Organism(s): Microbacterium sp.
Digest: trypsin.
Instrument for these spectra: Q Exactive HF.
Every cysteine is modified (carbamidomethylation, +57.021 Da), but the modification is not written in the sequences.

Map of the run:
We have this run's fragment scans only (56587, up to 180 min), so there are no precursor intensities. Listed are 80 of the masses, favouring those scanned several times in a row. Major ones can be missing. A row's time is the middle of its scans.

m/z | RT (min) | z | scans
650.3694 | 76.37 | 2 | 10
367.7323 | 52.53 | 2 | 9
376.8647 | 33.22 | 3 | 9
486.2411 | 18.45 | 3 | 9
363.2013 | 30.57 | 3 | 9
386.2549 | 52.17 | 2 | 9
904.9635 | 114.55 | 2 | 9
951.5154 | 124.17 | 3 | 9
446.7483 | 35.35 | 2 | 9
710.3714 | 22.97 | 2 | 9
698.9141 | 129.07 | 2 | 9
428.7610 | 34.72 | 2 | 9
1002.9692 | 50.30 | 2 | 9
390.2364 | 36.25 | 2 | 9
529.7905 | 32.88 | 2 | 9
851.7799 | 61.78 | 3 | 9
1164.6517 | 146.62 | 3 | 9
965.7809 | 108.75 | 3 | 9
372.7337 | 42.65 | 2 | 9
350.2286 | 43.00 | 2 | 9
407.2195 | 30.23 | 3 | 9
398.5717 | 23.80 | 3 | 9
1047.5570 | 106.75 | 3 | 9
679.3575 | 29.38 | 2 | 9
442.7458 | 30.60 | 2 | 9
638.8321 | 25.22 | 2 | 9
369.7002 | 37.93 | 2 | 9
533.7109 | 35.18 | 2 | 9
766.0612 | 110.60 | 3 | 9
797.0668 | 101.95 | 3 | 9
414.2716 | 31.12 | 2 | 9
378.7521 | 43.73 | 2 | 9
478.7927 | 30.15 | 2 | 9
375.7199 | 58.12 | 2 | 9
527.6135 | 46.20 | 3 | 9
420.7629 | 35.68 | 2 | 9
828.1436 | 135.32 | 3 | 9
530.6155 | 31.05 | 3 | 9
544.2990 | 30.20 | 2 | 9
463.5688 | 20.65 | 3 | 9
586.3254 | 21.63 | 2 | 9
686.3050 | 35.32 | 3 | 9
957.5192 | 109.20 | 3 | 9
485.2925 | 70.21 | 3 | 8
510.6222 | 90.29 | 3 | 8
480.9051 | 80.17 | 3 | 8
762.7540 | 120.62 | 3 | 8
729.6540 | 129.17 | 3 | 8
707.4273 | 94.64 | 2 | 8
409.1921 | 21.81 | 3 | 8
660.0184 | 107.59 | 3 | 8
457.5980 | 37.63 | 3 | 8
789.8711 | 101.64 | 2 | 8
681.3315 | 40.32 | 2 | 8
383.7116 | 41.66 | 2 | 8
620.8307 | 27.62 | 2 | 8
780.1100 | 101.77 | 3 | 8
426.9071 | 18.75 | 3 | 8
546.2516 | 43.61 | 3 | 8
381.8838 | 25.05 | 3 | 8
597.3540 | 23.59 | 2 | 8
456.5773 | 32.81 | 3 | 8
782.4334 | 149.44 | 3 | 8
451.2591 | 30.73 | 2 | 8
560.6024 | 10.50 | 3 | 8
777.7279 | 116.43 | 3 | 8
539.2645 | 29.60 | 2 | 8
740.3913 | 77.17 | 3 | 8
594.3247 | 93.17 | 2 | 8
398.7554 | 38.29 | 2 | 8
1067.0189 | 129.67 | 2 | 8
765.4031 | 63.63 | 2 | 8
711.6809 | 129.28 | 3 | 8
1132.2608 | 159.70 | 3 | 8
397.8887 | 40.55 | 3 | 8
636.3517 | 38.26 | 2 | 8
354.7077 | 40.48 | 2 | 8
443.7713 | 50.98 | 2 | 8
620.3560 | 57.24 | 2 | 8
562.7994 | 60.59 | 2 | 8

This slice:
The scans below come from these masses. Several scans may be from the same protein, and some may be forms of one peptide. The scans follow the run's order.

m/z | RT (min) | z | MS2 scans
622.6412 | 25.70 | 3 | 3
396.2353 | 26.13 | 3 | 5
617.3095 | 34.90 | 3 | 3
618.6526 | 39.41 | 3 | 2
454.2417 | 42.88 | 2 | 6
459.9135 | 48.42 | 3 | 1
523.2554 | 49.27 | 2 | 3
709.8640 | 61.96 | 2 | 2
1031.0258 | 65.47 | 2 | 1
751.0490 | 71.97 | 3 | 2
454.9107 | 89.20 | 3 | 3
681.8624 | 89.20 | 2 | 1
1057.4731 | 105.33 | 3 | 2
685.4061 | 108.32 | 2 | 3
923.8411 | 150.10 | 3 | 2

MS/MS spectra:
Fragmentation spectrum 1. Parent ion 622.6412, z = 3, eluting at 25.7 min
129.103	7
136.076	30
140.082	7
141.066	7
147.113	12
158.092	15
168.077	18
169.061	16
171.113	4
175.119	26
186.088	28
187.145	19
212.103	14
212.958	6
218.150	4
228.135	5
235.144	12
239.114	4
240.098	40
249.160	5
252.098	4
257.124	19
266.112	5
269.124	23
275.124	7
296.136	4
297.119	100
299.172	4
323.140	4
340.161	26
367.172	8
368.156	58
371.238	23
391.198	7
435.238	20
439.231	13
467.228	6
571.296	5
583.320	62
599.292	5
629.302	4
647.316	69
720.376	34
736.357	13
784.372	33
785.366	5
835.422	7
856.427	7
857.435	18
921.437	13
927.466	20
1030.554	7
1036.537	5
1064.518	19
Peaks accounted for:
ion	m/z
immonium Y	136.076
a2	158.092
b2-18	168.077
b2-17	169.061
int. AV	171.113
y1	175.119
b2	186.088
int. LN	228.135
b3-18	239.114
b3-17	240.098
b3	257.124
int. HH	275.124
b4-18	296.136
b4-17	297.119
int. LNA	299.172
b5-18	367.172
b5-17	368.156
y3-64	371.238
int. YLN	391.198
y3	435.238
b6-17	467.228
y5-64	583.320
b7-18	629.302
b7	647.316
y6-64	720.376
y6	784.372
b9-18	856.427
y7-64	857.435
y7	921.437
b10-18	927.466
b11-18	1064.518
Rank 1: QGAGAVYLNAHHPDIM[Oxidation]R
Confidence: fairly high, 90%
Could also be: nothing close
Protein: Ribonucleoside-diphosphate reductase (nrdE, A0AAJ5VEI5, Microbacterium maritypicum)

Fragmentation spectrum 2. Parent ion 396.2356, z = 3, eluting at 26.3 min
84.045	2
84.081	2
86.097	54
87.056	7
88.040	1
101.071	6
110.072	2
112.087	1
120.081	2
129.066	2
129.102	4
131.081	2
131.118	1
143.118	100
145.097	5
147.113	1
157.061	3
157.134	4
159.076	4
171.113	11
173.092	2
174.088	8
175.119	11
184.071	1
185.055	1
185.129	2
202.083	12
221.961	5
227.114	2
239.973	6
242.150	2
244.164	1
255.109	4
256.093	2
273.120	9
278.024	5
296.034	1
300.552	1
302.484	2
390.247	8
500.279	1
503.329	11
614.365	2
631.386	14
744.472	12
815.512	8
Peaks accounted for:
ion	m/z
immonium Q-17	84.045
immonium K-17	84.081
immonium L/I	86.097
immonium N	87.056
immonium Q	101.071
immonium R-17	112.087
int. SA-28	131.081
a2	143.118
int. AL-28	157.134
int. SA	159.076
b2	171.113
int. NS-28	174.088
y1	175.119
int. NS-18	184.071
int. AL	185.129
int. NS	202.083
int. LQ	242.150
int. NSA-18	255.109
int. NSA	273.120
y3	390.247
y9-17^2	500.279
y4	503.329
y5-17	614.365
y5	631.386
y6	744.472
y7	815.512
Rank 1: GINSALQLSKR
Confidence: high, 99%
Could also be: nothing close
Protein: Ribonucleoside-diphosphate reductase (nrdE, A0AAJ5VEI5, Microbacterium maritypicum)

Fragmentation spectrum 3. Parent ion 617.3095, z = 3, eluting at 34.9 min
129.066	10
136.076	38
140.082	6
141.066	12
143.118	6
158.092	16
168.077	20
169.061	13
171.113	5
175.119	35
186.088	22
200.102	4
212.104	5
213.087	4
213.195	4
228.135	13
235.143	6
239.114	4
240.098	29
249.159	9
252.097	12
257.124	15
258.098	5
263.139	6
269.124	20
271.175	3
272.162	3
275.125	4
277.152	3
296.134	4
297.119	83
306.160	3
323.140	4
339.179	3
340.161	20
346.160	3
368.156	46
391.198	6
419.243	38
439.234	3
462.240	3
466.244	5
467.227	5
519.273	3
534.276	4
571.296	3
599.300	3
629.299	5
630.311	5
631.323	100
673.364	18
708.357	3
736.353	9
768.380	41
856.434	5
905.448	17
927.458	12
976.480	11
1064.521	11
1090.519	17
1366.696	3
Against scan 1, the neutral mass is about 16.00 Da lighter. The peaks in common include scan 1's b2, b3 and y1. Shifted by that mass: scan 1's y3 to 419.243, y6 to 768.380, y7 to 905.448.
Peaks accounted for:
ion	m/z
int. GA	129.066
immonium Y	136.076
int. AV-28	143.118
a2	158.092
b2-18	168.077
b2-17	169.061
int. AV	171.113
y1	175.119
b2	186.088
int. AGA	200.102
int. PD	213.087
int. LN	228.135
int. VY-28	235.143
b3-18	239.114
b3-17	240.098
b3	257.124
int. VY	263.139
int. HH	275.125
b4-18	296.134
b4-17	297.119
y2	306.160
int. AHH	346.160
b5-17	368.156
int. YLN	391.198
y3	419.243
b6-18	466.244
b6-17	467.227
y4	534.276
b7-18	629.299
y5	631.323
y6	768.380
b9-18	856.434
y7	905.448
b10-18	927.458
y8	976.480
b11-18	1064.521
y9	1090.519
Rank 1: QGAGAVYLNAHHPDIMR
Confidence: high, 99%
Could also be: nothing close
Protein: Ribonucleoside-diphosphate reductase (nrdE, A0AAJ5VEI5, Microbacterium maritypicum)

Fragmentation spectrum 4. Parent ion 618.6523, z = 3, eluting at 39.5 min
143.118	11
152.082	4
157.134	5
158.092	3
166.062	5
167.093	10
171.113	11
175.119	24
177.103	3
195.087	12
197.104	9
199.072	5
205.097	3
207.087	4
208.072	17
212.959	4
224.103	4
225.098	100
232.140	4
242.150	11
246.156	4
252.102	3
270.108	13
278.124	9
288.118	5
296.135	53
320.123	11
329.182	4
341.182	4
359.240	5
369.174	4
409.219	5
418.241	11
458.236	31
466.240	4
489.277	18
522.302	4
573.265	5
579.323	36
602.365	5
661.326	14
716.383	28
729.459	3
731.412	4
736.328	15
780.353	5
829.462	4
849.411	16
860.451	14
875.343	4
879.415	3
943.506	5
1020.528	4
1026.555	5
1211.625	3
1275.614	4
Peaks accounted for:
ion	m/z
int. IG-28	143.118
y1-17	158.092
int. HG-28	167.093
int. IG	171.113
y1	175.119
int. HG	195.087
a2	197.104
b2-18	207.087
b2	225.098
int. AIG	242.150
y2	246.156
b3-18	278.124
b3	296.135
y3	359.240
b4	409.219
b5	466.240
y4	522.302
b6	579.323
y6	716.383
y7	829.462
y8	943.506
y11-64	1211.625
b12	1275.614
Rank 1: SHAIGLGQM[Oxidation]NLHGYLAR
Confidence: high, 99%
Could also be: nothing close
Protein: Ribonucleoside-diphosphate reductase (nrdE, A0AAJ5VEI5, Microbacterium maritypicum)

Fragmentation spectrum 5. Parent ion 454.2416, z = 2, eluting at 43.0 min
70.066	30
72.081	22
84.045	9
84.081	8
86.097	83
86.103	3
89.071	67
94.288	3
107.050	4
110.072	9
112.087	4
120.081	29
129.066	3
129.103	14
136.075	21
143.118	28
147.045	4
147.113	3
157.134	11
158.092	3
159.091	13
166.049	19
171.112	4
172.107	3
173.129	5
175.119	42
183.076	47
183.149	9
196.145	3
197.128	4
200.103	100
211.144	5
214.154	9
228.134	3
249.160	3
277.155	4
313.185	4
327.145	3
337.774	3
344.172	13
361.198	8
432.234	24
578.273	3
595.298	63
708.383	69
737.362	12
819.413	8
Peaks accounted for:
ion	m/z
immonium Q-17	84.045
immonium L/I	86.097
immonium R-17	112.087
immonium Y	136.075
y1-17	158.092
immonium W	159.091
a2	172.107
y1	175.119
b2-17	183.076
b2	200.103
int. IY-28	249.160
int. IY	277.155
b3	313.185
y2-17	344.172
y2	361.198
y3	432.234
y4-17	578.273
y4	595.298
y5	708.383
y6-17	819.413
Rank 1: AQIYAWR
Confidence: high, 99%
Could also be: nothing close
Protein: Ribonucleoside-diphosphate reductase (nrdE, A0AAJ5VEI5, Microbacterium maritypicum)

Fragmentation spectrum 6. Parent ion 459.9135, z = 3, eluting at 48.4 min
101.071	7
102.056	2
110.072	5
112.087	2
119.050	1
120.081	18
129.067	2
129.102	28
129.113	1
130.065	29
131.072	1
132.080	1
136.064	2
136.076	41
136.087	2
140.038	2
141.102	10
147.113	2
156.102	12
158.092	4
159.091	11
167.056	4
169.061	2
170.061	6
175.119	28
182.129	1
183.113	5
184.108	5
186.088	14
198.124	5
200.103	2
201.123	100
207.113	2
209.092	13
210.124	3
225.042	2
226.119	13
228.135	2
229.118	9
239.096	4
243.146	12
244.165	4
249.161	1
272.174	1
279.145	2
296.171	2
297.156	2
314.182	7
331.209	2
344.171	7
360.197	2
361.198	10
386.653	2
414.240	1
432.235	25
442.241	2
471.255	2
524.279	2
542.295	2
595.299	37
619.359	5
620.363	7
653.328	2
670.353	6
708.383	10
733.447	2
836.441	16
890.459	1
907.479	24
Against scan 5, the neutral mass is about 470.25 Da heavier. Recurring here: scan 5's y1, y2, y3, y4 and y5. Moved by the same mass: that scan's b2 to 670.353 (b6 here).
Peaks accounted for:
ion	m/z
immonium Q	101.071
immonium R-17	112.087
immonium R	129.113
immonium Y	136.076
y1-17	158.092
immonium W	159.091
y1	175.119
int. AQ	200.103
a2	201.123
int. IN	228.135
b2	229.118
int. NK	243.146
int. NKA	314.182
y2-17	344.171
y2	361.198
y3	432.235
int. NKAQ	442.241
b4	471.255
b5-18	524.279
b5	542.295
y4	595.299
b6-17	653.328
b6	670.353
y5	708.383
y6	836.441
y7-17	890.459
y7	907.479
Rank 1: DINKAQIYAWR
Confidence: high, 99%
Could also be: nothing close
Protein: Ribonucleoside-diphosphate reductase (nrdE, A0AAJ5VEI5, Microbacterium maritypicum)

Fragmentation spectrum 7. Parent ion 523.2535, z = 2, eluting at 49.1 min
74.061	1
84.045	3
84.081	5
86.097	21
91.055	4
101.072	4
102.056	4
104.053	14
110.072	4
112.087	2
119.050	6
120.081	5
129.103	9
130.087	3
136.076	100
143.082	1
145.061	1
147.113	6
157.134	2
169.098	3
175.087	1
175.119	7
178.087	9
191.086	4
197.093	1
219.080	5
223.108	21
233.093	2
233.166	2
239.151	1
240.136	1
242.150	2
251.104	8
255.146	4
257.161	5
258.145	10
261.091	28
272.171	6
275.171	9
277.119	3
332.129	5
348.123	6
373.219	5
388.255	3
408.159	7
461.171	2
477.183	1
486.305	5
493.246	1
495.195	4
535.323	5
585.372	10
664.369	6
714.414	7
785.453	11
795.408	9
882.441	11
Peaks accounted for:
ion	m/z
immonium E-18	84.045
immonium K-17	84.081
immonium L/I	86.097
immonium Q	101.072
immonium E	102.056
immonium M	104.053
immonium F	120.081
y1-18	129.103
y1-17	130.087
immonium Y	136.076
y1	147.113
int. SM-28	191.086
int. SM	219.080
a2	223.108
b2-18	233.093
int. IQ	242.150
b2	251.104
y2-18	257.161
y2-17	258.145
int. ME	261.091
y2	275.171
int. EF	277.119
int. SME	348.123
y3	388.255
int. MEF	408.159
int. SMEF	495.195
y4	535.323
y5	664.369
y6	795.408
y7	882.441
Rank 1: YSMEFIQK
Confidence: high, 99%
Could also be: nothing close
Protein: Ribonucleoside-diphosphate reductase (nrdE, A0AAJ5VEI5, Microbacterium maritypicum)

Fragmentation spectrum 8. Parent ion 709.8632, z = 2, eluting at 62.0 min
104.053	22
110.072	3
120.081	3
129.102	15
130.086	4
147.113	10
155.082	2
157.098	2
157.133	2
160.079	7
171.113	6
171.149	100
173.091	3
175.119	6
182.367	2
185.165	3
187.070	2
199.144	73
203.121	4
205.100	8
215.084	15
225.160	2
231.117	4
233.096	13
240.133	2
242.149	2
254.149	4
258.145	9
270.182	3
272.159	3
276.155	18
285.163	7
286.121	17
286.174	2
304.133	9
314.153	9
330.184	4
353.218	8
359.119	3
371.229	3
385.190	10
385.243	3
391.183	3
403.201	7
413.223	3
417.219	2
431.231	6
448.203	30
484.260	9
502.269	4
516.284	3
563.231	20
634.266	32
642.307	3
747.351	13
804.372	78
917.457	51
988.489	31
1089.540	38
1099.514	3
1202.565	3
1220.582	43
Peaks accounted for:
ion	m/z
immonium M	104.053
y1-18	129.102
y1-17	130.086
y1	147.113
int. TA-18	155.082
int. LG	171.113
a2	171.149
int. TA	173.091
int. AD	187.070
b2	199.144
int. VM-28	203.121
int. MT-28	205.100
int. MT-18	215.084
int. VM	231.117
int. MT	233.096
int. ALG	242.149
y2-18	258.145
y2	276.155
int. MTA-18	286.121
int. TAL	286.174
int. MTA	304.133
b3	330.184
int. ADGD	359.119
y3	391.183
int. VMTA	403.201
b4-18	413.223
int. MTAL	417.219
b4	431.231
y4	448.203
b5-18	484.260
b5	502.269
y5	563.231
y6	634.266
y7	747.351
y8	804.372
y9	917.457
y10	988.489
y11	1089.540
y12-18	1202.565
y12	1220.582
Rank 1: VVMTALGLADGDEK
Confidence: high, 99%
Could also be: nothing close
Protein: Ribonucleoside-diphosphate reductase (nrdE, A0AAJ5VEI5, Microbacterium maritypicum)

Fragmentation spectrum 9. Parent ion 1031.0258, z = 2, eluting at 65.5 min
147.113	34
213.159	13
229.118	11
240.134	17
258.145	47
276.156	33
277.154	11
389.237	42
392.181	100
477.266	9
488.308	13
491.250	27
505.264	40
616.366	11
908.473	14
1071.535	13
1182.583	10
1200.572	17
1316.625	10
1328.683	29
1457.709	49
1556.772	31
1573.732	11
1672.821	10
Peaks accounted for:
ion	m/z
y1	147.113
int. LV	213.159
b2	229.118
y2-18	258.145
y2	276.156
int. YL	277.154
y3	389.237
b3	392.181
y4	488.308
int. DYLV	491.250
b4	505.264
y6	616.366
y8	908.473
y9	1071.535
y10-18	1182.583
y10	1200.572
b10	1316.625
y11	1328.683
y12	1457.709
y13	1556.772
b13	1573.732
b14	1672.821
Rank 1: LDYLVEKEYYEGAVIEK
Confidence: high, 99%
Could also be: nothing close
Protein: Ribonucleoside-diphosphate reductase (nrdE, A0AAJ5VEI5, Microbacterium maritypicum)

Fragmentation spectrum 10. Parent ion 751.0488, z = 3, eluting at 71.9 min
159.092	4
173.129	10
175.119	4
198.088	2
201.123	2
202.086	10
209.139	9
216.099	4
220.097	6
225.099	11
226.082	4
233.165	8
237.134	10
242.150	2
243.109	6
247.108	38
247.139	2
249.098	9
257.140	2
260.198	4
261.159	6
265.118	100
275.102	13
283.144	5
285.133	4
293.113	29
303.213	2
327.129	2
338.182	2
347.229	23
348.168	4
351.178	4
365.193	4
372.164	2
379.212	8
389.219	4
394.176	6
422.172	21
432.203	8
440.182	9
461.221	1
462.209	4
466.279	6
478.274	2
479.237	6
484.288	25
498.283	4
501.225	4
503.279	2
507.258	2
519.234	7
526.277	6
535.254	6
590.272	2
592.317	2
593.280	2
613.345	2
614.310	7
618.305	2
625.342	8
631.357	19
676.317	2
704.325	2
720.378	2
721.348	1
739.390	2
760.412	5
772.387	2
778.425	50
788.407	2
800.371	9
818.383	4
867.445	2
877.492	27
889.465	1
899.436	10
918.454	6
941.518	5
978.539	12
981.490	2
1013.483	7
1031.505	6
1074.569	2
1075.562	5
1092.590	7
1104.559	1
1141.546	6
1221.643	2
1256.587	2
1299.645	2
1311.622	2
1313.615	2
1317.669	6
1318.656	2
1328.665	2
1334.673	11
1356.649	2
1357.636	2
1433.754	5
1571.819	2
Peaks accounted for:
ion	m/z
int. TV-28	173.129
int. NT-18	198.088
int. TV	201.123
int. HV-28	209.139
int. NT	216.099
int. HS	225.099
int. FL-28	233.165
int. HV	237.134
int. LQ	242.150
int. NQ	243.109
int. FH-28	257.140
y2	260.198
int. FL	261.159
a2	265.118
b2-18	275.102
int. FH	285.133
b2	293.113
int. HSL	338.182
y3	347.229
int. HVN	351.178
int. QHV	365.193
int. FHS	372.164
int. LQH	379.212
int. FLQ	389.219
b3-18	422.172
int. FFH	432.203
b3	440.182
y4-18	466.279
int. LQHV	478.274
int. QHVN	479.237
y4	484.288
int. FFHS	519.234
int. FLQH	526.277
b4-18	535.254
y5-18	613.345
y5	631.357
y6-18	760.412
y6	778.425
b6-18	800.371
b6	818.383
y7	877.492
b7-18	899.436
y8	978.539
b8-18	1013.483
y9-18	1074.569
y9-17	1075.562
y9	1092.590
b9-18	1141.546
y11-17	1317.669
y11	1334.673
y12	1433.754
Rank 1: EYFLQHVNQNTVFFHSLK
Confidence: high, 99%
Could also be: nothing close
Protein: Ribonucleoside-diphosphate reductase (nrdE, A0AAJ5VEI5, Microbacterium maritypicum)

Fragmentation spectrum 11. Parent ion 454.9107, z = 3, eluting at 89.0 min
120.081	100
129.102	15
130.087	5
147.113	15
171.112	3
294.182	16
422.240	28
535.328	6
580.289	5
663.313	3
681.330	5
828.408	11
Peaks accounted for:
ion	m/z
immonium F	120.081
y1-18	129.102
y1-17	130.087
y1	147.113
int. LG	171.112
y2	294.182
y4	422.240
y5	535.328
b4	580.289
b5	681.330
b6	828.408
Rank 1: FRFETFLGAFK
Confidence: high, 99%
Could also be: nothing close
Protein: Ribonucleoside-diphosphate reductase (nrdE, A0AAJ5VEI5, Microbacterium maritypicum)

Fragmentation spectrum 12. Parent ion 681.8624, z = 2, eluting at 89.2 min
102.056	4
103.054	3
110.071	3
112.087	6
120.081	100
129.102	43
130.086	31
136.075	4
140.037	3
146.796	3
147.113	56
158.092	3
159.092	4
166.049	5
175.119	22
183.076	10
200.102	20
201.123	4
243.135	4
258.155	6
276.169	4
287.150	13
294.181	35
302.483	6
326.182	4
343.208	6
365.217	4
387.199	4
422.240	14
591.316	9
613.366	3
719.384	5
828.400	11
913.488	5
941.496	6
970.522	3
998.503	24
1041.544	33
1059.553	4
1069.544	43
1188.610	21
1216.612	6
The same neutral mass as scan 11, at another charge and at about the same time. Shared peaks include scan 11's b6, y1, y2 and y4.
Peaks accounted for:
ion	m/z
immonium E	102.056
immonium R-17	112.087
immonium F	120.081
y1-18	129.102
y1-17	130.086
y1	147.113
y2-18	276.169
b2-17	287.150
y2	294.181
y3	365.217
y4	422.240
b6	828.400
a7	913.488
b7	941.496
b8	998.503
y9-18	1041.544
y9	1059.553
b9	1069.544
a10	1188.610
b10	1216.612
Rank 1: FRFETFLGAFK
Confidence: high, 99%
Could also be: nothing close
Protein: Ribonucleoside-diphosphate reductase (nrdE, A0AAJ5VEI5, Microbacterium maritypicum)

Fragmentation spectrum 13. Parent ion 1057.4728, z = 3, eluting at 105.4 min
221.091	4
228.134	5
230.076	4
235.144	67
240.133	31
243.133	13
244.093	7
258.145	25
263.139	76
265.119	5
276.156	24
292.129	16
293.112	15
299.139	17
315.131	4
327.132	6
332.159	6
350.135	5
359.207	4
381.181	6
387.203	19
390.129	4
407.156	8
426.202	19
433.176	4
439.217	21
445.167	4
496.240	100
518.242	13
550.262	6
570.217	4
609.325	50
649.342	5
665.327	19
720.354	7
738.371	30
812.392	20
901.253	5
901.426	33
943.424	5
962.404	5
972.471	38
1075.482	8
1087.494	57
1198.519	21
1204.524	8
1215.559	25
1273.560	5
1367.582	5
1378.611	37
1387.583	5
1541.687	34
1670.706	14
Peaks accounted for:
ion	m/z
int. GY	221.091
int. NL	228.134
int. ND	230.076
a2	235.144
int. PAA	240.133
int. LE	243.133
int. QD	244.093
y2-18	258.145
b2	263.139
int. EY-28	265.119
y2	276.156
int. YQ	292.129
int. EY	293.112
int. YY-28	299.139
int. QDA	315.131
int. YY	327.132
int. YPA	332.159
int. DAY	350.135
int. PAAF	387.203
int. YQD	407.156
b3	426.202
y3	439.217
int. TNDN	445.167
y4	496.240
int. PAAFM	518.242
int. YYQD	570.217
y5	609.325
b6	665.327
y6-18	720.354
y6	738.371
b7	812.392
y7	901.426
b8	943.424
y8	972.471
y9	1087.494
y10-17	1198.519
y10	1215.559
b11	1273.560
y11	1378.611
b12	1387.583
y12	1541.687
y13	1670.706
Rank 1: VYYPAAFMTNDNLEYYQDAYEIGYEK
Confidence: high, 99%
Could also be: nothing close
Protein: Ribonucleoside-diphosphate reductase (nrdE, A0AAJ5VEI5, Microbacterium maritypicum)

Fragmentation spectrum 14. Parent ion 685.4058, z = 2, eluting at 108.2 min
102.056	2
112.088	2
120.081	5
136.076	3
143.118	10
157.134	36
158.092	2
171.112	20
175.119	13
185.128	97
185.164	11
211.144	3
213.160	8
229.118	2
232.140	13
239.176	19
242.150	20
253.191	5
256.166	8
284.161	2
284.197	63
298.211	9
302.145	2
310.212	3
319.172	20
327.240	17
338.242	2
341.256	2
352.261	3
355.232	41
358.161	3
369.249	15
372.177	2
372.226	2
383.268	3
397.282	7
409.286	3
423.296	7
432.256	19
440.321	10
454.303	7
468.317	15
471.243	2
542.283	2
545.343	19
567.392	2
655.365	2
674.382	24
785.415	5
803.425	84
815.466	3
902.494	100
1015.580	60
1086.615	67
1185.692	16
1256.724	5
Peaks accounted for:
ion	m/z
immonium E	102.056
immonium R-17	112.088
int. AV-28	143.118
a2	157.134
y1-17	158.092
int. AV	171.112
y1	175.119
b2	185.128
int. LV-28	185.164
int. LV	213.160
int. VE	229.118
y2	232.140
int. AVA	242.150
b3	284.197
y3-17	302.145
y3	319.172
a4	327.240
b4	355.232
int. VEE	358.161
int. EEI	372.177
int. VALV	383.268
y4	432.256
a5	440.321
b5	468.317
int. LVEE	471.243
y5	545.343
b6	567.392
y6	674.382
y7-18	785.415
y7	803.425
y8	902.494
y9	1015.580
y10	1086.615
y11	1185.692
y12	1256.724
Rank 1: LAVALVEEIISGR
Confidence: high, 99%
Could also be: nothing close
Protein: Ribonucleoside-diphosphate reductase (nrdE, A0AAJ5VEI5, Microbacterium maritypicum)

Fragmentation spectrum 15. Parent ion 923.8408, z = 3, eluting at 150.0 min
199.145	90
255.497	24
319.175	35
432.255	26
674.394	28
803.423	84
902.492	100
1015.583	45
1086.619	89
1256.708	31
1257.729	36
Against scan 14, the neutral mass is about 1399.70 Da heavier. Shared peaks include scan 14's y3, y4, y6, y7, y8, y9, y10 and y12.
Peaks accounted for:
ion	m/z
b2	199.145
y3	319.175
y4	432.255
y6	674.394
y7	803.423
y8	902.492
y9	1015.583
y10	1086.619
y12	1256.708
Rank 1: VVMTALGLADGDEKLAVALVEEIISGR
Confidence: fairly high, 90%
Could also be: nothing close
Protein: Ribonucleoside-diphosphate reductase (nrdE, A0AAJ5VEI5, Microbacterium maritypicum)

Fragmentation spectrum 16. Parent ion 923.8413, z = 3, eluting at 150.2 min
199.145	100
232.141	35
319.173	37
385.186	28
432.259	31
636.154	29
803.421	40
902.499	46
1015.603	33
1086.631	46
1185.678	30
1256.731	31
The same precursor as scan 15 and at about the same time. Shared peaks include that scan's b2, y3, y4, y7, y8, y10 and y12.
Peaks accounted for:
ion	m/z
b2	199.145
y2	232.141
y3	319.173
y4	432.259
y7	803.421
y8	902.499
y10	1086.631
y11	1185.678
y12	1256.731
Rank 1: VVMTALGLADGDEKLAVALVEEIISGR
Confidence: fairly high, 90%
Could also be: nothing close
Protein: Ribonucleoside-diphosphate reductase (nrdE, A0AAJ5VEI5, Microbacterium maritypicum)

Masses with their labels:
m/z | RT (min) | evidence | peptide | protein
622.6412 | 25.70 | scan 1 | QGAGAVYLNAHHPDIM[Oxidation]R | nrdE
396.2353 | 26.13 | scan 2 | GINSALQLSKR | nrdE
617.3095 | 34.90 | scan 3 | QGAGAVYLNAHHPDIMR | nrdE
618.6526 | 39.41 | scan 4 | SHAIGLGQM[Oxidation]NLHGYLAR | nrdE
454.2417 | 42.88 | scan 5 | AQIYAWR | nrdE
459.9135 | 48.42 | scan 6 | DINKAQIYAWR | nrdE
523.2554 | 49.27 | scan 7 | YSMEFIQK | nrdE
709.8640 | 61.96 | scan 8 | VVMTALGLADGDEK | nrdE
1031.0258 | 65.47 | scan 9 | LDYLVEKEYYEGAVIEK | nrdE
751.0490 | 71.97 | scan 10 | EYFLQHVNQNTVFFHSLK | nrdE
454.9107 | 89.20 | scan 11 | FRFETFLGAFK | nrdE
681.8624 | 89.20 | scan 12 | FRFETFLGAFK | nrdE
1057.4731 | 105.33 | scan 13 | VYYPAAFMTNDNLEYYQDAYEIGYEK | nrdE
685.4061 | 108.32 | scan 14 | LAVALVEEIISGR | nrdE
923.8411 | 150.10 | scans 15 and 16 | VVMTALGLADGDEKLAVALVEEIISGR | nrdE

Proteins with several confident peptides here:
- Scans 1, 2, 3, 4, 5, 6, 7, 8, 9, 10, 11, 12, 13, 14, 15 and 16: 13 peptides of Ribonucleoside-diphosphate reductase (nrdE, A0AAJ5VEI5, Microbacterium maritypicum). These scans cover residues 45-62, 65-89, 99-109, 132-158, 195-205, 254-270, 466-482, 620-645 and 675-685 of its 714 residues.